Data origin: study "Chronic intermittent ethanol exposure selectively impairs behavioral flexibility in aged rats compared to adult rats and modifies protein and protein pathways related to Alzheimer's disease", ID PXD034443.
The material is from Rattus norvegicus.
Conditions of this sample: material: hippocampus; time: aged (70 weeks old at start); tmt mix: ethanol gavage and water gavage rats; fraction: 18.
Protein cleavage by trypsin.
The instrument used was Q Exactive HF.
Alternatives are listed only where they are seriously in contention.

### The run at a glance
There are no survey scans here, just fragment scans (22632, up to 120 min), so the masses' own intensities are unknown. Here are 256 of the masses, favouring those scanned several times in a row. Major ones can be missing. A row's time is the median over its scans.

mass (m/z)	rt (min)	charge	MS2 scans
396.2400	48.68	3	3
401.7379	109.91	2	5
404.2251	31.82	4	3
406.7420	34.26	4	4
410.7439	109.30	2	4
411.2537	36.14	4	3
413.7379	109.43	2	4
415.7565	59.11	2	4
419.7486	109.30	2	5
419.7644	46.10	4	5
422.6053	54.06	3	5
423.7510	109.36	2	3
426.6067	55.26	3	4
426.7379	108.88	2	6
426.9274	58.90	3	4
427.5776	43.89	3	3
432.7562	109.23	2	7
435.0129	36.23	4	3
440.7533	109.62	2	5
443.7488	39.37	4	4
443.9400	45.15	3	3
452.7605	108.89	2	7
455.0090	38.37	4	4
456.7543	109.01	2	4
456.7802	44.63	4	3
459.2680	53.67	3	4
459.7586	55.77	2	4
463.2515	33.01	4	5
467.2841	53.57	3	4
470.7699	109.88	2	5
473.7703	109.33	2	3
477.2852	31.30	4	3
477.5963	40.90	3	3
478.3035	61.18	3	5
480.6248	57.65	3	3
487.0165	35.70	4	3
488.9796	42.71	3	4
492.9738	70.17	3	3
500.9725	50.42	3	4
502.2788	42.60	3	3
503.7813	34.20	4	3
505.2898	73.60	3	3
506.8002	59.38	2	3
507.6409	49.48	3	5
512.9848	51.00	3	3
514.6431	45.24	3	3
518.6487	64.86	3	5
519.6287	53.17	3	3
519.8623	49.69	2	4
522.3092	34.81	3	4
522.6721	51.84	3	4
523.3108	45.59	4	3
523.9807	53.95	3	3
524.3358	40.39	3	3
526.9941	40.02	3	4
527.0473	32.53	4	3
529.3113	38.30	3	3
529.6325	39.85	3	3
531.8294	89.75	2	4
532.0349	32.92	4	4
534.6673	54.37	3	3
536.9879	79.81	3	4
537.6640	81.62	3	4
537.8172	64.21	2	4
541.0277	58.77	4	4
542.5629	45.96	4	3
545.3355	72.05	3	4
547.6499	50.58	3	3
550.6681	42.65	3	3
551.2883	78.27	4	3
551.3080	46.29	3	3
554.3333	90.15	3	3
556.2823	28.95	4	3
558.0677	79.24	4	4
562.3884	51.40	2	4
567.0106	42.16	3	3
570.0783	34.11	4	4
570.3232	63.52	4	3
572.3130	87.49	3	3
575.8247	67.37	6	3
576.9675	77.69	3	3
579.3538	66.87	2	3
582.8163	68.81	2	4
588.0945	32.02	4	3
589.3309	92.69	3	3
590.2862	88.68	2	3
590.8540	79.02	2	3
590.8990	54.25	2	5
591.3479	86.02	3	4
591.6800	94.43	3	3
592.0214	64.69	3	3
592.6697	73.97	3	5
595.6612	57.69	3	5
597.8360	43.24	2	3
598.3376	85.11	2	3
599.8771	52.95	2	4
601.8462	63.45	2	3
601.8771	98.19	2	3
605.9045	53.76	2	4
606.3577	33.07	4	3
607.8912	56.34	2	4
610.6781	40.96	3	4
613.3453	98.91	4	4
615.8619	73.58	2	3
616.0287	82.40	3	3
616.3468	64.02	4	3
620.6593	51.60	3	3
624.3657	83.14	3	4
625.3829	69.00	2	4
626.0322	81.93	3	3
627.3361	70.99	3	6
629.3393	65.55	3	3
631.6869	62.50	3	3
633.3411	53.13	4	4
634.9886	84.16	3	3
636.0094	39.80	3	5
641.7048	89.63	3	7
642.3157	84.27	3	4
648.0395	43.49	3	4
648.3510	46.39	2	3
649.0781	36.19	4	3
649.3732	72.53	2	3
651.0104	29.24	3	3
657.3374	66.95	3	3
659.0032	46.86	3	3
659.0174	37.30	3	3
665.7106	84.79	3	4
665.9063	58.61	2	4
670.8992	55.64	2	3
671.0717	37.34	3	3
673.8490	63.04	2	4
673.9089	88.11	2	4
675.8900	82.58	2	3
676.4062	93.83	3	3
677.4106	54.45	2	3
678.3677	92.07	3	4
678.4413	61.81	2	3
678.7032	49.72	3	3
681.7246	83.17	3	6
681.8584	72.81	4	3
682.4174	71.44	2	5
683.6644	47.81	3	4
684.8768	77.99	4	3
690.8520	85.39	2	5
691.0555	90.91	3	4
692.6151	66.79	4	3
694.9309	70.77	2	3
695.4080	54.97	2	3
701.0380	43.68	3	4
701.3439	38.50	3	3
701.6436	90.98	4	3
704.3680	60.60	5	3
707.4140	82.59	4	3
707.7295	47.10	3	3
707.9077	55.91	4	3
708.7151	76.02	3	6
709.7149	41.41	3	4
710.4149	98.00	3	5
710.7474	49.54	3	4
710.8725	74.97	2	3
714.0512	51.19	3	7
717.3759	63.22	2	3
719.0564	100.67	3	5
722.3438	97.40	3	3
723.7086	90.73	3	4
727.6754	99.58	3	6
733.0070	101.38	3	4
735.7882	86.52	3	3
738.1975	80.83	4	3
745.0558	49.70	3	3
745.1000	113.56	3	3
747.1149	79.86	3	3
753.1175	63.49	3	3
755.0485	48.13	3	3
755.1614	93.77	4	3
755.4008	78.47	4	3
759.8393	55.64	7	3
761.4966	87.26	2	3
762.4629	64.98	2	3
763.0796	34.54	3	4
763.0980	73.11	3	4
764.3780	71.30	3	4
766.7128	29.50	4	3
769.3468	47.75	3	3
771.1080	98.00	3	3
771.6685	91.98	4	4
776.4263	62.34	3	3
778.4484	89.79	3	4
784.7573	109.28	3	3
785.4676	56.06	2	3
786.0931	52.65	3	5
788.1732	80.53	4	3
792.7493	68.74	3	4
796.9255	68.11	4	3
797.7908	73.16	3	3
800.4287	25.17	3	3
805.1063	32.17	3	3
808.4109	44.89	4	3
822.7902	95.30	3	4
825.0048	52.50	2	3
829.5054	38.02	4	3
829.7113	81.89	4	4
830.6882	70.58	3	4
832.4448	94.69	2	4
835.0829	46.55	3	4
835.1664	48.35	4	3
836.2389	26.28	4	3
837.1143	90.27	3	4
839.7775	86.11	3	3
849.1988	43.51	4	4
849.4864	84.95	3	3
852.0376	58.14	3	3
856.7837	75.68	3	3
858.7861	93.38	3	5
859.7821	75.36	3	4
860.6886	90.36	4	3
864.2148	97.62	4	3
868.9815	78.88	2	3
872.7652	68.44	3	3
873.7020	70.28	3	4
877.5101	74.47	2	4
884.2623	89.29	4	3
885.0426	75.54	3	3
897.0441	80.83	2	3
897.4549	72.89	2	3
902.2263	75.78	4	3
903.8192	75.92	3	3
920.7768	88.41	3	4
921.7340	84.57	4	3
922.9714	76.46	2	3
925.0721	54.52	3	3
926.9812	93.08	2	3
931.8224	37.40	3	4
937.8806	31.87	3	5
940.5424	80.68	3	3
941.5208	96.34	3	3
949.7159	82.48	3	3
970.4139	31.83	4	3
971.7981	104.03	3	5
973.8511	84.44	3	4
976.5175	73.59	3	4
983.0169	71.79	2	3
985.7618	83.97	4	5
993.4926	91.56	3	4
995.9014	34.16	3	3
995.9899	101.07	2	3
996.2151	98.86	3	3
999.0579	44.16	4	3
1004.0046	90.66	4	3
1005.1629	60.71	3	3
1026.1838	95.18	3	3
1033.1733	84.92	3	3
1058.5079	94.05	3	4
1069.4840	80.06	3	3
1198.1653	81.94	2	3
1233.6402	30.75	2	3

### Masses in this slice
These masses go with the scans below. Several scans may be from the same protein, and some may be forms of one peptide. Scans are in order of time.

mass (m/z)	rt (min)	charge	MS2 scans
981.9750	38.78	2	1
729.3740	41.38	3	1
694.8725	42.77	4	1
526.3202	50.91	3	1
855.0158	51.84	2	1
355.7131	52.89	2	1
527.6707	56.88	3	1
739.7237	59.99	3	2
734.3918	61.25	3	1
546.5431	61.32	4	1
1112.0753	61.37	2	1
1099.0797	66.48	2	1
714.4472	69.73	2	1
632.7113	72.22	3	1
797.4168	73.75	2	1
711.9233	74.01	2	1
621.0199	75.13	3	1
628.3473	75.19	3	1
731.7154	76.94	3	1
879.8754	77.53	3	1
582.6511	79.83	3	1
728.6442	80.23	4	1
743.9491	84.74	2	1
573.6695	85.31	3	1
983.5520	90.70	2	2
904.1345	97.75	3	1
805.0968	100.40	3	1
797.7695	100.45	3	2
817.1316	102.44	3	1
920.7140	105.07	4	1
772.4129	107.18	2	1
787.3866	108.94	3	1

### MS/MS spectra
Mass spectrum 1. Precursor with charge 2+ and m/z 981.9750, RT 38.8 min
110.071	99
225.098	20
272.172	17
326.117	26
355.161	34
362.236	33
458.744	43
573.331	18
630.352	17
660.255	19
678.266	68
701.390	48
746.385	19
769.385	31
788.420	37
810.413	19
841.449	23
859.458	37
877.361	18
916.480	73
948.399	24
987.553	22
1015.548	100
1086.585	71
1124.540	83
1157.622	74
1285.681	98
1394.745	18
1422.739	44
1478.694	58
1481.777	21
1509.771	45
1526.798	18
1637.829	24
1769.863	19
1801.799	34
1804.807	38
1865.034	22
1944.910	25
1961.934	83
Potential peptides:
1. [TMTpro]-GPNGASAGVAAQHSQC[Carbamidomethyl]F - near certain, 99%
Source protein: Pyruvate dehydrogenase E1 component subunit beta, mitochondrial (Pdhb, P49432)
Labelled peaks: 326.117 -> y2, 678.266 -> y5, 877.361 -> y7, 948.399 -> y8, 362.236 -> b1, 573.331 -> b3, 630.352 -> b4, 701.390 -> b5, 788.420 -> b6, 859.458 -> b7, 916.480 -> b8, 1015.548 -> b9, 1086.585 -> b10, 1157.622 -> b11, 1285.681 -> b12, 1422.739 -> b13, 1509.771 -> b14, 1637.829 -> b15, 660.255 -> y5-H2O, 841.449 -> b7-H2O, 746.385 -> b14-H2O++, 810.413 -> b15-H2O++, 987.553 -> a9, 1394.745 -> a13, 1481.777 -> a14, 225.098 -> internal HS, 110.071 -> imm H

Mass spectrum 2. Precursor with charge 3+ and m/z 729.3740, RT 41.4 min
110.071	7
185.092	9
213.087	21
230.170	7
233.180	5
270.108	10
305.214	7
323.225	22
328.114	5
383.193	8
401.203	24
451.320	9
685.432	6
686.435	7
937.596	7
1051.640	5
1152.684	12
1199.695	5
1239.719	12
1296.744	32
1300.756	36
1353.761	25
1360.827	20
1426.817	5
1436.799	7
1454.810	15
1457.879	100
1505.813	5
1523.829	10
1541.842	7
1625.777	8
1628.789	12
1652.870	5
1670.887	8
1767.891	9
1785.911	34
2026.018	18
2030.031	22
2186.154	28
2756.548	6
Potential peptides:
1. [TMTpro]-K[TMTpro]AEGGTSNTSEDPDGI - near certain, 99%
Source protein: Zinc finger protein 183 (Rnf113a2, A0A8I5ZN54)
Labelled peaks: 401.203 -> y4, 937.596 -> b3, 1051.640 -> b5, 1152.684 -> b6, 1239.719 -> b7, 1353.761 -> b8, 1454.810 -> b9, 1541.842 -> b10, 1670.887 -> b11, 1785.911 -> b12, 383.193 -> y4-H2O, 1436.799 -> b9-H2O, 1523.829 -> b10-H2O, 1652.870 -> b11-H2O, 1767.891 -> b12-H2O, 1426.817 -> a9, 270.108 -> internal PDG, 328.114 -> internal DPD, 305.214 -> whole tag

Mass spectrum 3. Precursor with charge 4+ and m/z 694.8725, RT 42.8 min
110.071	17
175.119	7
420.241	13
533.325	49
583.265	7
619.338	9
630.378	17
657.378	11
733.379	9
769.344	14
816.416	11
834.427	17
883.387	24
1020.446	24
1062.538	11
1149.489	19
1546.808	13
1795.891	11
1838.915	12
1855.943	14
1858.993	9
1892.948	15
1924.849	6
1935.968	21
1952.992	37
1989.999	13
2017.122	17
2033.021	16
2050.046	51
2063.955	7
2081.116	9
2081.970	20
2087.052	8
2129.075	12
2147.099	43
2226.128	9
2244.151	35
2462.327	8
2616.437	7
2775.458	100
Potential peptides:
1. [TMTpro]-DLPPPPPPDRPYSVGTETRPQR - very likely, 90%
Source protein: E3 ubiquitin-protein ligase CBL (Cbl, A0A8I6G3R2)
Labelled peaks: 175.119 -> y1, 657.378 -> y5, 1546.808 -> y13, 1855.943 -> y16, 1952.992 -> y17, 2050.046 -> y18, 2147.099 -> y19, 2244.151 -> y20, 420.241 -> b1, 533.325 -> b2, 630.378 -> b3, 1838.915 -> y16-NH3, 1935.968 -> y17-NH3, 2033.021 -> y18-NH3, 2129.075 -> y19-H2O, 2226.128 -> y20-H2O
Apparently also in the isolation window: [TMTpro]-ANENTVEHNWTFC[Carbamidomethyl]R/3 at m/z 694.66, with 583.265 -> y4, 619.338 -> b3, 733.379 -> b4, 769.344 -> y5, 834.427 -> b5, 883.387 -> y6, 1020.446 -> y7, 1062.538 -> b7, 1149.489 -> y8

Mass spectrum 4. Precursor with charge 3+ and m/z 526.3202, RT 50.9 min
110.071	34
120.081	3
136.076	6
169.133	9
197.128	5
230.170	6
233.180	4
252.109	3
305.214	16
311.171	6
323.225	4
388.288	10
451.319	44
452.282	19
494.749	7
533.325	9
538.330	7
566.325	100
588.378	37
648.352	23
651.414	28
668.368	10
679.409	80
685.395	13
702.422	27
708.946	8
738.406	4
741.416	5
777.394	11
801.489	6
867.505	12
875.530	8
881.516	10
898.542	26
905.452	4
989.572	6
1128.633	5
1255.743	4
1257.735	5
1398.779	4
Potential peptides:
1. [TMTpro]-FNIPVNHK[TMTpro] - near certain, 99%
Source protein: Complement factor I (Cfi, Q9WUW3)
Labelled peaks: 451.319 -> y1, 588.378 -> y2, 702.422 -> y3, 801.489 -> y4, 898.542 -> y5, 452.282 -> b1, 566.325 -> b2, 679.409 -> b3, 875.530 -> b5, 989.572 -> b6, 685.395 -> y3-NH3, 881.516 -> y5-NH3, 538.330 -> a2, 651.414 -> a3, 169.133 -> internal PV-CO, 197.128 -> internal PV, 252.109 -> internal NH, 311.171 -> internal PVN, 110.071 -> imm H, 120.081 -> imm F, 305.214 -> whole tag

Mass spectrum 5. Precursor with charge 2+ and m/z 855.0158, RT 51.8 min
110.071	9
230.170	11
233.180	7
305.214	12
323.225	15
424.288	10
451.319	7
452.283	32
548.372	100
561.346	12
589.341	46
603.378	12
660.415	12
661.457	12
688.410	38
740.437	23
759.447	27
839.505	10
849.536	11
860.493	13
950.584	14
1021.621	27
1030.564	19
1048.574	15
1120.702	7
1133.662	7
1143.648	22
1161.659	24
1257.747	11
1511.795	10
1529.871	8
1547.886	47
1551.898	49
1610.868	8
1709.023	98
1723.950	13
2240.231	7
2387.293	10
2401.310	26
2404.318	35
Potential peptides:
1. [TMTpro]-FHVATSTLPK[TMTpro] - near certain, 99%
Source protein: G-protein coupled receptor 37-like 1 (Gpr37l1, Q9QYC5)
Labelled peaks: 451.319 -> y1, 548.372 -> y2, 661.457 -> y3, 849.536 -> y5, 950.584 -> y6, 1021.621 -> y7, 1257.747 -> y9, 452.283 -> b1, 589.341 -> b2, 688.410 -> b3, 759.447 -> b4, 860.493 -> b5, 1048.574 -> b7, 1161.659 -> b8, 1030.564 -> b7-H2O, 1143.648 -> b8-H2O, 424.288 -> a1, 561.346 -> a2, 660.415 -> a3, 1133.662 -> a8, 1709.023 -> parent, 110.071 -> imm H, 305.214 -> whole tag

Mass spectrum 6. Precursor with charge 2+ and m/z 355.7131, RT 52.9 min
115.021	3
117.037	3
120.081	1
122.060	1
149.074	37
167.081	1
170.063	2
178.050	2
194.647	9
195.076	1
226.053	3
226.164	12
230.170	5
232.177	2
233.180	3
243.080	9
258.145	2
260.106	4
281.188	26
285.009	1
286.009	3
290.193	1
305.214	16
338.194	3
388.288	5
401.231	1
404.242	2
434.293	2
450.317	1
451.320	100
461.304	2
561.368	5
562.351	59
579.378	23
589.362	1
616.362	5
Potential peptides: not identified

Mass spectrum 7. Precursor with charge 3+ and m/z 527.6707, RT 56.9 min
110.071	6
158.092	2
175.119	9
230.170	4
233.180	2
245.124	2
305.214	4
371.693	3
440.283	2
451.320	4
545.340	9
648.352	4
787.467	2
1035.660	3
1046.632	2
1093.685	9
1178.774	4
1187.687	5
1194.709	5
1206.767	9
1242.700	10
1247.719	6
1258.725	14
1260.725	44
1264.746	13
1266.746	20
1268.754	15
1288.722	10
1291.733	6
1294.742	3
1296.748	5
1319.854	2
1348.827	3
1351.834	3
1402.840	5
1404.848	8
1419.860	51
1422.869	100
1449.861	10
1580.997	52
Potential peptides:
1. [TMTpro]-GK[TMTpro]LEGLLSR - very likely, 90%
Source protein: 5-oxoprolinase (Oplah, P97608)
Labelled peaks: 175.119 -> y1, 545.340 -> y5, 787.467 -> y7, 1093.685 -> b5, 1206.767 -> b6, 1319.854 -> b7, 158.092 -> y1-NH3, 245.124 -> y2-NH3, 1178.774 -> a6, 1580.997 -> parent, 305.214 -> whole tag

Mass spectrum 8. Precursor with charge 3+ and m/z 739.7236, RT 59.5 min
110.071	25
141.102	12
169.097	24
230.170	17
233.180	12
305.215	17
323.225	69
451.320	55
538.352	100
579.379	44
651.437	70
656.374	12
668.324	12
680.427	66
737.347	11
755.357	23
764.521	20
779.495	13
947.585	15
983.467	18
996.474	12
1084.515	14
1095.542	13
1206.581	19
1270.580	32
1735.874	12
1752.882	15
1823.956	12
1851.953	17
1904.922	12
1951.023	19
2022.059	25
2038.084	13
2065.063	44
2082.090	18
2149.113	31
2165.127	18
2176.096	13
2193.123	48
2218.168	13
Potential peptides:
1. [TMTpro]-M[Oxidation]SESLDTADPAVTGAK[TMTpro] - near certain, 99%
Source protein: Ras-related protein Rab-3A (Rab3a, P63012)
Labelled peaks: 451.320 -> y1, 579.379 -> y3, 680.427 -> y4, 779.495 -> y5, 947.585 -> y7, 668.324 -> b3, 755.357 -> b4, 983.467 -> b6, 1084.515 -> b7, 1270.580 -> b9, 737.347 -> b4-H2O, 1206.581 -> b9-CH4SO, 305.215 -> whole tag

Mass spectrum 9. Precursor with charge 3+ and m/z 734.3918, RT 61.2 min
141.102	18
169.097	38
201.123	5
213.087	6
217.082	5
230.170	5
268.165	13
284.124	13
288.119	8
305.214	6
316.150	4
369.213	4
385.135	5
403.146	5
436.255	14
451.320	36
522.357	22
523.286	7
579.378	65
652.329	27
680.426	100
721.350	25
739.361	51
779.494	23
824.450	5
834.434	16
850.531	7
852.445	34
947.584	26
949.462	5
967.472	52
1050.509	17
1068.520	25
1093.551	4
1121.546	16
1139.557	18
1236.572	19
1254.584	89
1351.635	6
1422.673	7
Compared with scan 8, this peptide measures about 16.00 Da lighter. Recurring here: that scan's y1, y3, y4, y5 and y7. Shifted by that mass: scan 8's b3 to 652.329, b4 to 739.361, b6 to 967.472, b7 to 1068.520, b9 to 1254.584.
Potential peptides:
1. [TMTpro]-MSESLDTADPAVTGAK[TMTpro] - near certain, 99%
Source protein: Ras-related protein Rab-3A (Rab3a, P63012)
Labelled peaks: 451.320 -> y1, 522.357 -> y2, 579.378 -> y3, 680.426 -> y4, 779.494 -> y5, 850.531 -> y6, 947.584 -> y7, 436.255 -> b1, 523.286 -> b2, 652.329 -> b3, 739.361 -> b4, 852.445 -> b5, 967.472 -> b6, 1068.520 -> b7, 1139.557 -> b8, 1254.584 -> b9, 1351.635 -> b10, 1422.673 -> b11, 721.350 -> b4-H2O, 834.434 -> b5-H2O, 949.462 -> b6-H2O, 1050.509 -> b7-H2O, 1121.546 -> b8-H2O, 1236.572 -> b9-H2O, 824.450 -> a5, 141.102 -> internal PA-CO, 169.097 -> internal PA, 201.123 -> internal SL, 213.087 -> internal DP, 217.082 -> internal SE, 268.165 -> internal PAV, 284.124 -> internal ADP, 288.119 -> internal DTA, 316.150 -> internal SLD, 369.213 -> internal PAVT, 403.146 -> internal DTAD, 305.214 -> whole tag

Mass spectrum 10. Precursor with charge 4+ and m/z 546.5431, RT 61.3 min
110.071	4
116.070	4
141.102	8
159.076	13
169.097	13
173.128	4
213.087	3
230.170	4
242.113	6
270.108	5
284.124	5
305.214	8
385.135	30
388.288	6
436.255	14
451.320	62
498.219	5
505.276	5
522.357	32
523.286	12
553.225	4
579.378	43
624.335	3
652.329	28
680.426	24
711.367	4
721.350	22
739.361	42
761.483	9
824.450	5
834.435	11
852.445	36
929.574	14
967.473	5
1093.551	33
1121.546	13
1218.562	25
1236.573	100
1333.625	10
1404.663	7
Against scan 9, this peptide measures about 18.01 Da lighter. Shared peaks include that scan's b3, b4, b5, b6, y1, y2, y3 and y4. Moved by the same mass: scan 9's b8 to 1121.546, b9 to 1236.573, b10 to 1333.625, b11 to 1404.663.
Potential peptides:
1. [TMTpro]-MSESLDT[Dehydrated]ADPAVTGAK[TMTpro] - toss-up, 60%
2. [TMTpro]-MSESLDTAD[Dehydrated]PAVTGAK[TMTpro] - long shot, 20%
Same sequence; the site is what is uncertain.
Source protein: Ras-related protein Rab-3A (Rab3a, P63012)
Labelled peaks (first sequence): 451.320 -> y1, 522.357 -> y2, 579.378 -> y3, 680.426 -> y4, 436.255 -> b1, 523.286 -> b2, 652.329 -> b3, 739.361 -> b4, 852.445 -> b5, 967.473 -> b6, 1121.546 -> b8, 1236.573 -> b9, 1333.625 -> b10, 1404.663 -> b11, 761.483 -> y5-H2O, 929.574 -> y7-H2O, 505.276 -> b2-H2O, 721.350 -> b4-H2O, 834.435 -> b5-H2O, 1218.562 -> b9-H2O, 624.335 -> a3, 711.367 -> a4, 824.450 -> a5, 1093.551 -> a8, 141.102 -> internal PA-CO, 159.076 -> internal TG, 169.097 -> internal PA, 213.087 -> internal DP, 270.108 -> internal DT[Dehydrated]A, 284.124 -> internal ADP, 385.135 -> internal DT[Dehydrated]AD, 305.214 -> whole tag

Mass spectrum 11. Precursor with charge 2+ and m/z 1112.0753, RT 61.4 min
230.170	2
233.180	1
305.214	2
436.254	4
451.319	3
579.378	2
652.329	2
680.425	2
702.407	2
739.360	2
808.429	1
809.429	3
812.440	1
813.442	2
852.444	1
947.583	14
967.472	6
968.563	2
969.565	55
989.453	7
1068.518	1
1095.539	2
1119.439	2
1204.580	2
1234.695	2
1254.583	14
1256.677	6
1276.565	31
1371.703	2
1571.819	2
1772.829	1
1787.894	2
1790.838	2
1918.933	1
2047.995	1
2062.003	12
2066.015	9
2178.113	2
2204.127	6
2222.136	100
Compared with scan 9, this peptide measures about 21.98 Da heavier. Shared peaks include scan 9's b4, b5, b6, b7, y1, y3, y4 and y7. Moved by the same mass: that scan's b9 to 1276.565.
Potential peptides:
1. [TMTpro]-MSESLDTADPAVTGAK[TMTpro], carrying a sodium ion in place of a proton (+21.982 Da) at an undetermined site - very likely, 90%
Source protein: Ras-related protein Rab-3A (Rab3a, P63012)
Labelled peaks: 451.319 -> y1, 579.378 -> y3, 680.425 -> y4, 947.583 -> y7, 1256.677 -> y10, 1371.703 -> y11, 1571.819 -> y13, 1787.894 -> y15, 436.254 -> b1, 652.329 -> b3, 739.360 -> b4, 852.444 -> b5, 967.472 -> b6, 1068.518 -> b7, 1276.565 -> b9, 1772.829 -> b15, 305.214 -> whole tag

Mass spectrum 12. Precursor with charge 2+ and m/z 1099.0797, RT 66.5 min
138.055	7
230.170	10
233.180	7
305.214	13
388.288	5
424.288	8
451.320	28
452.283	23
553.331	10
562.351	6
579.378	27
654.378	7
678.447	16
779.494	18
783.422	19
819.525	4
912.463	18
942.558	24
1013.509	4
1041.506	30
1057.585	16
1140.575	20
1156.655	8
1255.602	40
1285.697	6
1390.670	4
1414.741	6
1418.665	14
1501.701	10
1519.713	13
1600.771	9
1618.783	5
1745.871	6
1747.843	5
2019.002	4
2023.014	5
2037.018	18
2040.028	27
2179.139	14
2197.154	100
Potential peptides:
1. [TMTpro]-FTTEEEVDYTVQK[TMTpro] - near certain, 99%
Source protein: Cysteine desulfurase (Nfs1, Q99P39)
Labelled peaks: 451.320 -> y1, 579.378 -> y2, 678.447 -> y3, 779.494 -> y4, 942.558 -> y5, 1057.585 -> y6, 1156.655 -> y7, 1285.697 -> y8, 1414.741 -> y9, 1745.871 -> y12, 452.283 -> b1, 553.331 -> b2, 654.378 -> b3, 783.422 -> b4, 912.463 -> b5, 1041.506 -> b6, 1140.575 -> b7, 1255.602 -> b8, 1418.665 -> b9, 1519.713 -> b10, 1618.783 -> b11, 562.351 -> y2-NH3, 1501.701 -> b10-H2O, 1600.771 -> b11-H2O, 424.288 -> a1, 1013.509 -> a6, 1390.670 -> a9, 2197.154 -> parent, 305.214 -> whole tag

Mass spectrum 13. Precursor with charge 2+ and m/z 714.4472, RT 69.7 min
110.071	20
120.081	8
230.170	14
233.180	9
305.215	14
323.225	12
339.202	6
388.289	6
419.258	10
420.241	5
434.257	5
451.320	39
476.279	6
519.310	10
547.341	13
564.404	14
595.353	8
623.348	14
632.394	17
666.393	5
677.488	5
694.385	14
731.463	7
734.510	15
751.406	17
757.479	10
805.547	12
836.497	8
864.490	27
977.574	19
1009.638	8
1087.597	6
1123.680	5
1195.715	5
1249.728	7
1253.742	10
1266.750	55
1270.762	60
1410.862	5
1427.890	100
Potential peptides:
1. [TMTpro]-NGFAGLIK[TMTpro] - near certain, 99%
Source protein: Leucine-rich repeat transmembrane neuronal protein 2 (Lrrtm2, D4A7P2)
Labelled peaks: 451.320 -> y1, 564.404 -> y2, 677.488 -> y3, 734.510 -> y4, 805.547 -> y5, 1009.638 -> y7, 419.258 -> b1, 476.279 -> b2, 623.348 -> b3, 694.385 -> b4, 751.406 -> b5, 864.490 -> b6, 977.574 -> b7, 595.353 -> a3, 666.393 -> a4, 836.497 -> a6, 1427.890 -> parent, 120.081 -> imm F, 305.215 -> whole tag

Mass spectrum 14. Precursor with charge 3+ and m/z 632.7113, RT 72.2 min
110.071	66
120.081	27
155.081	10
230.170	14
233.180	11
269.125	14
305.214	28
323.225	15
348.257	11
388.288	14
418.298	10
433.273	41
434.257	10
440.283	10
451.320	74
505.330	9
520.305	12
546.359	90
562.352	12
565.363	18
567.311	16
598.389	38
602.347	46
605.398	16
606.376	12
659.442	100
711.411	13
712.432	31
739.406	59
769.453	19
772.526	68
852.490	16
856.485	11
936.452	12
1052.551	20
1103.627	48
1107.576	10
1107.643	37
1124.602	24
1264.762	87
Potential peptides:
1. [TMTpro]-QLILPGNSGNFK[TMTpro] - near certain, 99%
Source protein: SLAIN motif family, member 2 (Slain2, G3V6A2)
Labelled peaks: 451.320 -> y1, 598.389 -> y2, 712.432 -> y3, 769.453 -> y4, 856.485 -> y5, 1124.602 -> y8, 433.273 -> b1, 546.359 -> b2, 659.442 -> b3, 772.526 -> b4, 1107.576 -> y8-NH3, 155.081 -> internal PG, 269.125 -> internal PGN, 120.081 -> imm F, 305.214 -> whole tag

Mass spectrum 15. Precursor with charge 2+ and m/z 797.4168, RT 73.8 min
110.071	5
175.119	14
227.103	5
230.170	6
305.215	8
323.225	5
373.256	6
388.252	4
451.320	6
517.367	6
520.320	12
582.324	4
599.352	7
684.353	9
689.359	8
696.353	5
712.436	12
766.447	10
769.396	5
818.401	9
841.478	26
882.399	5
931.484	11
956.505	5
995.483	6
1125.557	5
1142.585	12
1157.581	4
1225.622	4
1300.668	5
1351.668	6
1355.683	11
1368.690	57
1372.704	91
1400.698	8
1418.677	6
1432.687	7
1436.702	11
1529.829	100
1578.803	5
Potential peptides:
1. [TMTpro]-M[Oxidation]WDELPEVVR - near certain, 99%
Source protein: D-beta-hydroxybutyrate dehydrogenase, mitochondrial (Bdh1, P29147)
Labelled peaks: 175.119 -> y1, 373.256 -> y3, 599.352 -> y5, 712.436 -> y6, 841.478 -> y7, 956.505 -> y8, 1142.585 -> y9, 882.399 -> b4, 995.483 -> b5, 582.324 -> y5-NH3, 1125.557 -> y9-NH3, 689.359 -> b3-CH4SO, 818.401 -> b4-CH4SO, 931.484 -> b5-CH4SO, 1157.581 -> b7-CH4SO, 305.215 -> whole tag

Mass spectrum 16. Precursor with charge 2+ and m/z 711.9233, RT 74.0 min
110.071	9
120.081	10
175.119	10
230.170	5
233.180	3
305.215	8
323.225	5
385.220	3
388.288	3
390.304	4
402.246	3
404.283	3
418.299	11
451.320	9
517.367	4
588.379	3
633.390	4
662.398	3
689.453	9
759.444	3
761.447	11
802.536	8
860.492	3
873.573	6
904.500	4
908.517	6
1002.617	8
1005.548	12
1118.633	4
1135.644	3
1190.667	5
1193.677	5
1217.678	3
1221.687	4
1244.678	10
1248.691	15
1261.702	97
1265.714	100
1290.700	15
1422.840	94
Potential peptides:
1. [TMTpro]-LTNQFLGGLR - near certain, 99%
Source protein: Synaptotagmin-like protein 2 (Sytl2, A0A8I6AM63)
Labelled peaks: 175.119 -> y1, 402.246 -> y4, 662.398 -> y6, 904.500 -> y8, 1005.548 -> y9, 418.299 -> b1, 633.390 -> b3, 761.447 -> b4, 908.517 -> b5, 1135.644 -> b8, 385.220 -> y4-NH3, 390.304 -> a1, 1422.840 -> parent, 120.081 -> imm F, 305.215 -> whole tag

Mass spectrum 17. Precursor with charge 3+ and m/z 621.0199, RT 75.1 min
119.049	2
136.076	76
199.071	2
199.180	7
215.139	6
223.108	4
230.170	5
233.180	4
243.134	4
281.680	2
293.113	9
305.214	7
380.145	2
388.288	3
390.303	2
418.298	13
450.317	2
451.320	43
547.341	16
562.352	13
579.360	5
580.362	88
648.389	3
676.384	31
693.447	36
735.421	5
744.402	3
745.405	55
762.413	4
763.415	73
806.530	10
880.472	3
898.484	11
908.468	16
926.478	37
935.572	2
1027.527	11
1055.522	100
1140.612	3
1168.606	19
Potential peptides:
1. [TMTpro]-LEESYELIEK[TMTpro] - near certain, 99%
Source protein: Phospholipid-transporting ATPase (Atp8a1, A6JDA0)
Labelled peaks: 451.320 -> y1, 580.362 -> y2, 693.447 -> y3, 806.530 -> y4, 935.572 -> y5, 418.298 -> b1, 547.341 -> b2, 676.384 -> b3, 763.415 -> b4, 926.478 -> b5, 1055.522 -> b6, 1168.606 -> b7, 562.352 -> y2-H2O, 281.680 -> y2-H2O++, 745.405 -> b4-H2O, 908.468 -> b5-H2O, 390.303 -> a1, 648.389 -> a3, 735.421 -> a4, 898.484 -> a5, 1027.527 -> a6, 1140.612 -> a7, 215.139 -> internal EL-CO, 243.134 -> internal EL, 293.113 -> internal YE, 380.145 -> internal ESY, 136.076 -> imm Y, 305.214 -> whole tag

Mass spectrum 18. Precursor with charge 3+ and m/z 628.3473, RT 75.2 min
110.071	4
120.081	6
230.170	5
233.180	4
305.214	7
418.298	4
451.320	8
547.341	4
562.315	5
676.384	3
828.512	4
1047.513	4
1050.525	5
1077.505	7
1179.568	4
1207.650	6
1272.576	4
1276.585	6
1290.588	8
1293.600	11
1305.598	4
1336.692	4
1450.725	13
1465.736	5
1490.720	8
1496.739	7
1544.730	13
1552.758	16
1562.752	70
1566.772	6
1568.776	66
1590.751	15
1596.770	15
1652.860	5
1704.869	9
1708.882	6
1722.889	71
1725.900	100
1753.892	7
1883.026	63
Potential peptides:
1. [TMTpro]-LEESYELIEK[TMTpro] and a sodium ion in place of a proton (+21.982 Da), position not fixed by the fragments - toss-up, 40%
Source protein: Phospholipid-transporting ATPase (Atp8a1, A6JDA0), if the peptide is right
Labelled peaks: 451.320 -> y1, 1207.650 -> y7, 1336.692 -> y8, 1465.736 -> y9, 418.298 -> b1, 547.341 -> b2, 676.384 -> b3, 1077.505 -> b6, 1883.026 -> parent, 305.214 -> whole tag

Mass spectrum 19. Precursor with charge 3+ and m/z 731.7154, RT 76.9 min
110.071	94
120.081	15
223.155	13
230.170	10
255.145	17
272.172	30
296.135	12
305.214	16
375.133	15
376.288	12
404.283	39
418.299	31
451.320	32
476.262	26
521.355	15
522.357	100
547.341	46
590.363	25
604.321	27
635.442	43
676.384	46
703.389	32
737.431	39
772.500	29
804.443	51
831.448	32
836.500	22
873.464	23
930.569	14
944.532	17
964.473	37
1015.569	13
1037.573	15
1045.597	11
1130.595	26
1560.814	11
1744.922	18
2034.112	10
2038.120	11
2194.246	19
Potential peptides:
1. [TMTpro]-LEEQC[Carbamidomethyl]VDALQVQGFPR - near certain, 99%
Source protein: 5-oxoprolinase (Oplah, P97608)
Labelled peaks: 272.172 -> y2, 476.262 -> y4, 604.321 -> y5, 703.389 -> y6, 831.448 -> y7, 944.532 -> y8, 1015.569 -> y9, 1130.595 -> y10, 418.299 -> b1, 547.341 -> b2, 676.384 -> b3, 804.443 -> b4, 964.473 -> b5, 255.145 -> y2-NH3, 375.133 -> internal C[Carbamidomethyl]VD, 120.081 -> imm F, 305.214 -> whole tag
Apparently also in the isolation window: [TMTpro]-VWFVSNIDGTHIAK[TMTpro]/3 at m/z 732.42, with 451.320 -> y1, 522.357 -> y2, 590.363 -> b2, 635.442 -> y3, 737.431 -> b3, 772.500 -> y4, 836.500 -> b4, 930.569 -> y6, 1037.573 -> b6, 1045.597 -> y7, 1560.814 -> b11

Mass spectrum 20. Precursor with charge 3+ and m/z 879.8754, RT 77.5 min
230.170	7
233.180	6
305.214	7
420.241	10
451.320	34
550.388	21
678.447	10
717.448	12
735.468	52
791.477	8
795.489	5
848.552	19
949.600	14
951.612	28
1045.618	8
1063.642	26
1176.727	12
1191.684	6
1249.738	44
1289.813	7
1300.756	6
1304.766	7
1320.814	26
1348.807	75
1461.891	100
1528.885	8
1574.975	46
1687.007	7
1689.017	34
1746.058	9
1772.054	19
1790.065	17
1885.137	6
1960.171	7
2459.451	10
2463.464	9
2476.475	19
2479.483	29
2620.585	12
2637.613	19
Potential peptides:
1. [TMTpro]-DVK[TMTpro]PSNVLINTLGQVK[TMTpro] - near certain, 99%
Source protein: mitogen-activated protein kinase kinase (Map2k6, A0ABK0M3C5)
Labelled peaks: 451.320 -> y1, 550.388 -> y2, 678.447 -> y3, 735.468 -> y4, 848.552 -> y5, 949.600 -> y6, 1063.642 -> y7, 1176.727 -> y8, 1289.813 -> y9, 1687.007 -> y13, 420.241 -> b1, 951.612 -> b3, 1249.738 -> b6, 1348.807 -> b7, 1461.891 -> b8, 1574.975 -> b9, 1689.017 -> b10, 1790.065 -> b11, 1960.171 -> b13, 1772.054 -> b11-H2O, 1885.137 -> b12-H2O, 1320.814 -> a7, 2637.613 -> parent, 305.214 -> whole tag

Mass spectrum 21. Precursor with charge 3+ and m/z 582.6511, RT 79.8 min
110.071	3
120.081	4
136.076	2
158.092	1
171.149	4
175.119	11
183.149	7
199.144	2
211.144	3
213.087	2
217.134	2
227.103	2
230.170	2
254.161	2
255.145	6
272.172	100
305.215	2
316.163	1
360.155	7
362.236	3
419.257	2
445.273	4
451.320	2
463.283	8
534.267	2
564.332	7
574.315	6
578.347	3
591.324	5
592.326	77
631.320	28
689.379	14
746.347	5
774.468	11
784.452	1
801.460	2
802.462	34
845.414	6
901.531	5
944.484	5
Potential peptides:
1. [TMTpro]-GTEPIVVDPFDPR - near certain, 99%
Source protein: E3 ubiquitin-protein ligase CBL (Cbl, A0A8I6G3R2)
Labelled peaks: 175.119 -> y1, 272.172 -> y2, 534.267 -> y4, 631.320 -> y5, 316.163 -> y5++, 746.347 -> y6, 845.414 -> y7, 944.484 -> y8, 362.236 -> b1, 463.283 -> b2, 592.326 -> b3, 689.379 -> b4, 802.462 -> b5, 901.531 -> b6, 158.092 -> y1-NH3, 254.161 -> y2-H2O, 255.145 -> y2-NH3, 445.273 -> b2-H2O, 574.315 -> b3-H2O, 784.452 -> b5-H2O, 564.332 -> a3, 774.468 -> a5, 171.149 -> internal VV-CO, 183.149 -> internal PI-CO, 199.144 -> internal VV, 211.144 -> internal PI, 213.087 -> internal DP, 227.103 -> internal EP, 360.155 -> internal DPF, 120.081 -> imm F, 305.215 -> whole tag

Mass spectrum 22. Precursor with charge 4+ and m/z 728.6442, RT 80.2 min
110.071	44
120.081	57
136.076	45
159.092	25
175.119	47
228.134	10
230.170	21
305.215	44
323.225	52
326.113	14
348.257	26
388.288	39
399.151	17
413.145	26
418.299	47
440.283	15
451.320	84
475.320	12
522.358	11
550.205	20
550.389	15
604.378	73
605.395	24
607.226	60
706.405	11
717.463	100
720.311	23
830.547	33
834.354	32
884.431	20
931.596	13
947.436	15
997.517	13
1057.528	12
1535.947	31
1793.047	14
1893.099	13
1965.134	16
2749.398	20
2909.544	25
Potential peptides:
1. [TMTpro]-IWILTGDK[TMTpro]QETAINIGHSC[Trioxidation]R - very likely, 90%
Source protein: Phospholipid-transporting ATPase (Atp8a1, A6JDA0)
Labelled peaks: 175.119 -> y1, 326.113 -> y2, 413.145 -> y3, 550.205 -> y4, 607.226 -> y5, 720.311 -> y6, 834.354 -> y7, 947.436 -> y8, 418.299 -> b1, 604.378 -> b2, 717.463 -> b3, 830.547 -> b4, 931.596 -> b5, 1535.947 -> b8, 1793.047 -> b10, 1965.134 -> b12, 228.134 -> internal IN, 706.405 -> internal TGDK[TMTpro], 110.071 -> imm H, 159.092 -> imm W, 305.215 -> whole tag

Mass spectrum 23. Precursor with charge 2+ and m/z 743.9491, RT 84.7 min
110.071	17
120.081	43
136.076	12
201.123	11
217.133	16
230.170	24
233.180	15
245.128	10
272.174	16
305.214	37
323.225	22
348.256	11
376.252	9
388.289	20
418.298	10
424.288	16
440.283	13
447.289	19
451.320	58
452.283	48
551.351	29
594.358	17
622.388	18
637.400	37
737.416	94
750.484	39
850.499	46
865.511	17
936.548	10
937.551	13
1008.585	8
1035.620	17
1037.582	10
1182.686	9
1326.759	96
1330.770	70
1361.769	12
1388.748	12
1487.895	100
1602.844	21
Potential peptides:
1. [TMTpro]-FVADLWK[TMTpro] - near certain, 99%
Source protein: Myosin-11 (Fragments) (Myh11, Q63862)
Labelled peaks: 451.320 -> y1, 637.400 -> y2, 750.484 -> y3, 865.511 -> y4, 936.548 -> y5, 1035.620 -> y6, 452.283 -> b1, 551.351 -> b2, 622.388 -> b3, 737.416 -> b4, 850.499 -> b5, 424.288 -> a1, 120.081 -> imm F, 305.214 -> whole tag

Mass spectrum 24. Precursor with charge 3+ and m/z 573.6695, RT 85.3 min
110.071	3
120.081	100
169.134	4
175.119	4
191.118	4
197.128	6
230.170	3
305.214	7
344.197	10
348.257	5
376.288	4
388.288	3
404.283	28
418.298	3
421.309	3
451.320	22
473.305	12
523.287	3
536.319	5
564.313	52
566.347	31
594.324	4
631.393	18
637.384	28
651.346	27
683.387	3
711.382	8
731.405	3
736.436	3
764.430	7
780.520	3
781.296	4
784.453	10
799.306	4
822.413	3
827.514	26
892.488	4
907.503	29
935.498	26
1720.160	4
Potential peptides:
1. [TMTpro]-MSAGLQPVPIVFR - near certain, 99%
Source protein: Pyruvate dehydrogenase E1 component subunit beta, mitochondrial (Pdhb, P49432)
Labelled peaks: 175.119 -> y1, 631.393 -> y5, 827.514 -> y7, 523.287 -> b2, 594.324 -> b3, 651.346 -> b4, 764.430 -> b5, 892.488 -> b6, 736.436 -> a5, 120.081 -> imm F, 305.214 -> whole tag

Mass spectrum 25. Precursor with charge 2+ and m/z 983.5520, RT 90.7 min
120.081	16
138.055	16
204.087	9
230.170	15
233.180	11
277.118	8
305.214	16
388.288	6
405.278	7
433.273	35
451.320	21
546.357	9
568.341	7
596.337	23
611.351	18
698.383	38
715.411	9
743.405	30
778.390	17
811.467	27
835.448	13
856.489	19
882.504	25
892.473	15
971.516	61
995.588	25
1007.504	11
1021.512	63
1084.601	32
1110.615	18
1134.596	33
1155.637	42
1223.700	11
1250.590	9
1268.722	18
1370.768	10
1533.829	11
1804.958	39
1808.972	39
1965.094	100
Potential peptides:
1. [TMTpro]-QYFLDLALSC[Carbamidomethyl]K[TMTpro] - near certain, 99%
Source protein: Phospholipid-transporting ATPase (Atp8a1, A6JDA0)
Labelled peaks: 451.320 -> y1, 611.351 -> y2, 698.383 -> y3, 811.467 -> y4, 882.504 -> y5, 995.588 -> y6, 1110.615 -> y7, 1223.700 -> y8, 1370.768 -> y9, 1533.829 -> y10, 433.273 -> b1, 596.337 -> b2, 743.405 -> b3, 856.489 -> b4, 971.516 -> b5, 1084.601 -> b6, 1155.637 -> b7, 1268.722 -> b8, 405.278 -> a1, 568.341 -> a2, 715.411 -> a3, 120.081 -> imm F, 305.214 -> whole tag

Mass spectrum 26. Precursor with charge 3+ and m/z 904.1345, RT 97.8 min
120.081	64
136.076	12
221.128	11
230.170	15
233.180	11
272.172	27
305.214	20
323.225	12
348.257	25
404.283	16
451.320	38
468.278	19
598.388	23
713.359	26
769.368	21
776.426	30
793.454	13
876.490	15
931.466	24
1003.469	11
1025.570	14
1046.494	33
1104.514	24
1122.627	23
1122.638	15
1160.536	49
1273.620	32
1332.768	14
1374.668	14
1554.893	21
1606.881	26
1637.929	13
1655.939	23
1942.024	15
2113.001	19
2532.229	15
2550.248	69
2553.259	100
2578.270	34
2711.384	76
Potential peptides:
1. [TMTpro]-YADDSFTPAFVSTVGIDFK[TMTpro] with a sodium ion in place of a proton (+21.982 Da) (unlocalised) - toss-up, 40%
Source protein: Ras-related protein Rab-3A (Rab3a, P63012) (or a close relative), if the peptide is right
Labelled peaks: 451.320 -> y1, 598.388 -> y2, 1606.881 -> y12, 1942.024 -> y15, 468.278 -> b1, 769.368 -> b4, 1003.469 -> b6, 1104.514 -> b7, 2113.001 -> b17, 120.081 -> imm F, 136.076 -> imm Y, 305.214 -> whole tag

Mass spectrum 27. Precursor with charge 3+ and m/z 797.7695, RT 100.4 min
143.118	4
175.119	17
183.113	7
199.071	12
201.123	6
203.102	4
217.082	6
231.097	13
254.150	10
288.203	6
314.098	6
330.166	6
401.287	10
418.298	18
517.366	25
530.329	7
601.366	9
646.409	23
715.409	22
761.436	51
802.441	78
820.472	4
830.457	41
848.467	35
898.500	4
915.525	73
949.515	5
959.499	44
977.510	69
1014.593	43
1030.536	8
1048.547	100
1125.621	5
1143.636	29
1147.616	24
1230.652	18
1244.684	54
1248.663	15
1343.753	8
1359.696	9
Potential peptides:
1. [TMTpro]-IVEDSEAVTEVLSNAELLR - near certain, 99%
Source protein: 26S proteasome non-ATPase regulatory subunit 5 (Psmd5, G3V8G2)
Labelled peaks: 175.119 -> y1, 288.203 -> y2, 401.287 -> y3, 530.329 -> y4, 601.366 -> y5, 715.409 -> y6, 802.441 -> y7, 915.525 -> y8, 1014.593 -> y9, 1143.636 -> y10, 1244.684 -> y11, 1343.753 -> y12, 418.298 -> b1, 517.366 -> b2, 646.409 -> b3, 761.436 -> b4, 848.467 -> b5, 977.510 -> b6, 1048.547 -> b7, 1147.616 -> b8, 1248.663 -> b9, 898.500 -> y8-NH3, 1125.621 -> y10-H2O, 830.457 -> b5-H2O, 959.499 -> b6-H2O, 1030.536 -> b7-H2O, 1230.652 -> b9-H2O, 1359.696 -> b10-H2O, 820.472 -> a5, 949.515 -> a6, 183.113 -> internal VT-H2O, 199.071 -> internal SE-H2O, 201.123 -> internal VT, 203.102 -> internal TE-CO, 217.082 -> internal SE, 231.097 -> internal TE, 330.166 -> internal VTE

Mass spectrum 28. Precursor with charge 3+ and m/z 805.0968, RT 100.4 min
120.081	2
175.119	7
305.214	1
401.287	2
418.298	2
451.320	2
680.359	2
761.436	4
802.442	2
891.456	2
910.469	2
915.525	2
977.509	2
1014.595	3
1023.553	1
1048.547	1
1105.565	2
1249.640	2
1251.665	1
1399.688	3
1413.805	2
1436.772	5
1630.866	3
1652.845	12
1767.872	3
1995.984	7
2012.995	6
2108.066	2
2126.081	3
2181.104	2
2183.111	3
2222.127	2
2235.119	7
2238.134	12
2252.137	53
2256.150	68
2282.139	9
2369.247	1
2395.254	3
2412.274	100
Against scan 27, the neutral mass is about 21.98 Da heavier. The peaks in common include scan 27's b4, b6, b7, y1, y3, y7, y8 and y9.
Potential peptides:
1. [TMTpro]-IVEDSEAVTEVLSNAELLR, carrying a sodium ion in place of a proton (+21.982 Da) at an undetermined site - very likely, 90%
Source protein: 26S proteasome non-ATPase regulatory subunit 5 (Psmd5, G3V8G2)
Labelled peaks: 175.119 -> y1, 401.287 -> y3, 802.442 -> y7, 915.525 -> y8, 1014.595 -> y9, 1436.772 -> y13, 1652.845 -> y15, 1767.872 -> y16, 1995.984 -> y18, 418.298 -> b1, 761.436 -> b4, 977.509 -> b6, 1048.547 -> b7, 1399.688 -> b10, 2012.995 -> b16, 2126.081 -> b17, 1249.640 -> y11-NH3, 2108.066 -> b17-H2O, 2222.127 -> b18-NH3, 305.214 -> whole tag

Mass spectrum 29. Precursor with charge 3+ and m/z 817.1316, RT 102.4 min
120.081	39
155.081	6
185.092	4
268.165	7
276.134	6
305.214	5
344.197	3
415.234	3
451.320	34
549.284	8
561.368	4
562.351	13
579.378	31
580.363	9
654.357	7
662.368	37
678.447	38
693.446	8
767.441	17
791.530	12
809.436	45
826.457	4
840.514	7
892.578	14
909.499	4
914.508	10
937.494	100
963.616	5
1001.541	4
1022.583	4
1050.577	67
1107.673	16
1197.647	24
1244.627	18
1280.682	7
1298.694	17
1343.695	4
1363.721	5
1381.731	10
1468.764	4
Potential peptides:
1. [TMTpro]-EDLFQIFTTSATLVQK[TMTpro] - near certain, 99%
Source protein: Inactive tyrosine-protein kinase PEAK1 (Peak1, D4A563)
Labelled peaks: 451.320 -> y1, 579.378 -> y2, 678.447 -> y3, 791.530 -> y4, 892.578 -> y5, 963.616 -> y6, 549.284 -> b2, 662.368 -> b3, 809.436 -> b4, 937.494 -> b5, 1050.577 -> b6, 1197.647 -> b7, 1298.694 -> b8, 561.368 -> y2-H2O, 562.351 -> y2-NH3, 1280.682 -> b8-H2O, 1381.731 -> b9-H2O, 1468.764 -> b10-H2O, 909.499 -> a5, 1022.583 -> a6, 276.134 -> internal FQ, 120.081 -> imm F, 305.214 -> whole tag

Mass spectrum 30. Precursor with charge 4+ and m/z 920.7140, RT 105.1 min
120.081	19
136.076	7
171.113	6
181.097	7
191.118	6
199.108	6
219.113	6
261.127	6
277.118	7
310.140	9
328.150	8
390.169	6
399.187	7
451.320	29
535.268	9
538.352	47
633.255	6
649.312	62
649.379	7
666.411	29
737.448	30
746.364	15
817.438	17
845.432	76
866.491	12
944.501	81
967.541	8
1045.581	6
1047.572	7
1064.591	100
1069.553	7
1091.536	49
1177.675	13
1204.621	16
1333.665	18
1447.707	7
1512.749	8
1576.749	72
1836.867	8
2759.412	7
Potential peptides:
1. [TMTpro]-DDNPVVM[Oxidation]LENELM[Oxidation]YGVAFELPTEAQSK[TMTpro] - near certain, 99%
Source protein: Pyruvate dehydrogenase E1 component subunit beta, mitochondrial (Pdhb, P49432)
Labelled peaks: 451.320 -> y1, 538.352 -> y2, 666.411 -> y3, 737.448 -> y4, 866.491 -> y5, 967.541 -> y6, 1064.591 -> y7, 1177.675 -> y8, 535.268 -> b2, 649.312 -> b3, 746.364 -> b4, 845.432 -> b5, 944.501 -> b6, 1091.536 -> b7, 1204.621 -> b8, 1333.665 -> b9, 1447.707 -> b10, 1576.749 -> b11, 1836.867 -> b13, 649.379 -> y3-NH3, 1047.572 -> y7-NH3, 1512.749 -> b11-CH4SO, 817.438 -> a5, 171.113 -> internal VA, 181.097 -> internal PT-H2O, 191.118 -> internal AF-CO, 199.108 -> internal PT, 219.113 -> internal AF, 261.127 -> internal M[Oxidation]L, 277.118 -> internal FE, 310.140 -> internal PTE-H2O, 328.150 -> internal PTE, 390.169 -> internal M[Oxidation]LE, 399.187 -> internal PTEA, 120.081 -> imm F, 136.076 -> imm Y

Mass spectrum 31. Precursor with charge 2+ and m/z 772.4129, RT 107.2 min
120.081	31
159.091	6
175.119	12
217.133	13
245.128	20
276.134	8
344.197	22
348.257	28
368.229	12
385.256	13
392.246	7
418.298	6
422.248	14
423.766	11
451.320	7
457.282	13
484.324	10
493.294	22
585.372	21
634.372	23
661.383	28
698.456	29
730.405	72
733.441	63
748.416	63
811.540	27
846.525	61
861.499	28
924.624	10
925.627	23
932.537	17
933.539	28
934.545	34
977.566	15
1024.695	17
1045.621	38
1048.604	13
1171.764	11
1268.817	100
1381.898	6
Potential peptides:
1. [TMTpro]-ITDVIMAFQAM - near certain, 99%
Source protein: Myosin-11 (Fragments) (Myh11, Q63862)
Labelled peaks: 418.298 -> b1, 634.372 -> b3, 733.441 -> b4, 846.525 -> b5, 977.566 -> b6, 1048.604 -> b7, 120.081 -> imm F

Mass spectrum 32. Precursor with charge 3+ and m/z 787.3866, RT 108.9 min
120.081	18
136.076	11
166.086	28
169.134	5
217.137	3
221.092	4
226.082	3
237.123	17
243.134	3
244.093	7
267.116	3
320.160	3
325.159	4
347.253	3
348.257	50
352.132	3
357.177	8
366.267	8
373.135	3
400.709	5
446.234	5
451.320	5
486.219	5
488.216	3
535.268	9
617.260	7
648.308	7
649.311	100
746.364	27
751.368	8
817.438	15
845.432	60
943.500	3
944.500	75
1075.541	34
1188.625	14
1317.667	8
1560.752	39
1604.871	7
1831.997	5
Against scan 30, the neutral mass is about 1319.69 Da lighter. The peaks in common include that scan's b2, b3, b4, b5 and b6.
Potential peptides:
1. [TMTpro]-DDNPVVMLENELMYGVAF - near certain, 99%
Source protein: Pyruvate dehydrogenase E1 component subunit beta, mitochondrial (Pdhb, P49432)
Labelled peaks: 166.086 -> y1, 237.123 -> y2, 535.268 -> b2, 649.311 -> b3, 746.364 -> b4, 845.432 -> b5, 944.500 -> b6, 1075.541 -> b7, 1188.625 -> b8, 1317.667 -> b9, 1560.752 -> b11, 817.438 -> a5, 221.092 -> internal YG, 226.082 -> internal EN-H2O, 243.134 -> internal LE, 244.093 -> internal EN, 320.160 -> internal YGV, 352.132 -> internal MYG, 357.177 -> internal LEN, 373.135 -> internal ENE, 486.219 -> internal LENE, 488.216 -> internal MLEN, 120.081 -> imm F, 136.076 -> imm Y

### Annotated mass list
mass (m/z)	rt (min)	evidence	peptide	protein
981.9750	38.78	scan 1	[TMTpro]-GPNGASAGVAAQHSQC[Carbamidomethyl]F	Pdhb
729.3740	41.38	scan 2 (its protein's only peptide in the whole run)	[TMTpro]-K[TMTpro]AEGGTSNTSEDPDGI	Rnf113a2 (rests on one peptide)
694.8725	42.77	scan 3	[TMTpro]-DLPPPPPPDRPYSVGTETRPQR	Cbl
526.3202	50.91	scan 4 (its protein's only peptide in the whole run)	[TMTpro]-FNIPVNHK[TMTpro]	Cfi (rests on one peptide)
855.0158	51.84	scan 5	[TMTpro]-FHVATSTLPK[TMTpro]	Gpr37l1
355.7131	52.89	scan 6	unlabelled	-
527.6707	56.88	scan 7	[TMTpro]-GK[TMTpro]LEGLLSR	Oplah
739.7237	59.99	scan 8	[TMTpro]-M[Oxidation]SESLDTADPAVTGAK[TMTpro]	Rab3a
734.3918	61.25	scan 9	[TMTpro]-MSESLDTADPAVTGAK[TMTpro]	Rab3a
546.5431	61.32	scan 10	[TMTpro]-MSESLDT[Dehydrated]ADPAVTGAK[TMTpro] (site uncertain)	Rab3a
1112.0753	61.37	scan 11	[TMTpro]-MSESLDTADPAVTGAK[TMTpro] and a sodium ion in place of a proton (+21.982 Da), position not fixed by the fragments	Rab3a
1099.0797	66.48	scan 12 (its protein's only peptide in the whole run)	[TMTpro]-FTTEEEVDYTVQK[TMTpro]	Nfs1 (rests on one peptide)
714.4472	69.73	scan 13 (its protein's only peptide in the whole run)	[TMTpro]-NGFAGLIK[TMTpro]	Lrrtm2 (rests on one peptide)
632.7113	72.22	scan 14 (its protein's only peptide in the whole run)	[TMTpro]-QLILPGNSGNFK[TMTpro]	Slain2 (rests on one peptide)
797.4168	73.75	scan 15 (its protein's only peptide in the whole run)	[TMTpro]-M[Oxidation]WDELPEVVR	Bdh1 (rests on one peptide)
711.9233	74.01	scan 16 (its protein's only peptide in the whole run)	[TMTpro]-LTNQFLGGLR	Sytl2 (rests on one peptide)
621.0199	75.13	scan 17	[TMTpro]-LEESYELIEK[TMTpro]	Atp8a1
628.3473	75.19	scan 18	[TMTpro]-LEESYELIEK[TMTpro] and a sodium ion in place of a proton (+21.982 Da), position not fixed by the fragments (only a guess)	Atp8a1, if the peptide is right
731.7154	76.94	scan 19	[TMTpro]-LEEQC[Carbamidomethyl]VDALQVQGFPR	Oplah
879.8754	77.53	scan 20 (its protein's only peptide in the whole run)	[TMTpro]-DVK[TMTpro]PSNVLINTLGQVK[TMTpro]	Map2k6 (rests on one peptide)
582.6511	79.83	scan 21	[TMTpro]-GTEPIVVDPFDPR	Cbl
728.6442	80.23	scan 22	[TMTpro]-IWILTGDK[TMTpro]QETAINIGHSC[Trioxidation]R	Atp8a1
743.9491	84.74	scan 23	[TMTpro]-FVADLWK[TMTpro]	Myh11
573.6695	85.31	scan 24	[TMTpro]-MSAGLQPVPIVFR	Pdhb
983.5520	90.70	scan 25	[TMTpro]-QYFLDLALSC[Carbamidomethyl]K[TMTpro]	Atp8a1
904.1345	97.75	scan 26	[TMTpro]-YADDSFTPAFVSTVGIDFK[TMTpro] with a sodium ion in place of a proton (+21.982 Da) (unlocalised) (only a guess)	Rab3a (or a close relative), if the peptide is right
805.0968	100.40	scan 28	[TMTpro]-IVEDSEAVTEVLSNAELLR with a sodium ion in place of a proton (+21.982 Da) (unlocalised)	Psmd5
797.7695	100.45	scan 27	[TMTpro]-IVEDSEAVTEVLSNAELLR	Psmd5
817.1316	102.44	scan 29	[TMTpro]-EDLFQIFTTSATLVQK[TMTpro]	Peak1
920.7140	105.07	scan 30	[TMTpro]-DDNPVVM[Oxidation]LENELM[Oxidation]YGVAFELPTEAQSK[TMTpro]	Pdhb
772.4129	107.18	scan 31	[TMTpro]-ITDVIMAFQAM	Myh11
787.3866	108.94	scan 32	[TMTpro]-DDNPVVMLENELMYGVAF	Pdhb

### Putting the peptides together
- Scans 1, 24, 30 and 32: 4 peptides of Pyruvate dehydrogenase E1 component subunit beta, mitochondrial (Pdhb, P49432). These scans cover residues 133-162 and 193-219 of its 359 residues.
- Scans 3 and 21: 2 peptides of E3 ubiquitin-protein ligase CBL (Cbl, A0A8I6G3R2). These scans cover residues 424-436 and 540-561 of its 914 residues.
- Scans 7 and 19: 2 peptides of 5-oxoprolinase (Oplah, P97608). These scans cover residues 174-182 and 554-569 of its 1288 residues.
- Scans 17, 22 and 25: 3 peptides of Phospholipid-transporting ATPase (Atp8a1, A6JDA0). These scans cover residues 625-634, 666-685 and 744-754 of its 1088 residues. Scan 18 may belong here too.
- Scans 23 and 31: 2 peptides of Myosin-11 (Fragments) (Myh11, Q63862). These scans cover residues 477-483 and 649-659 of its 1327 residues.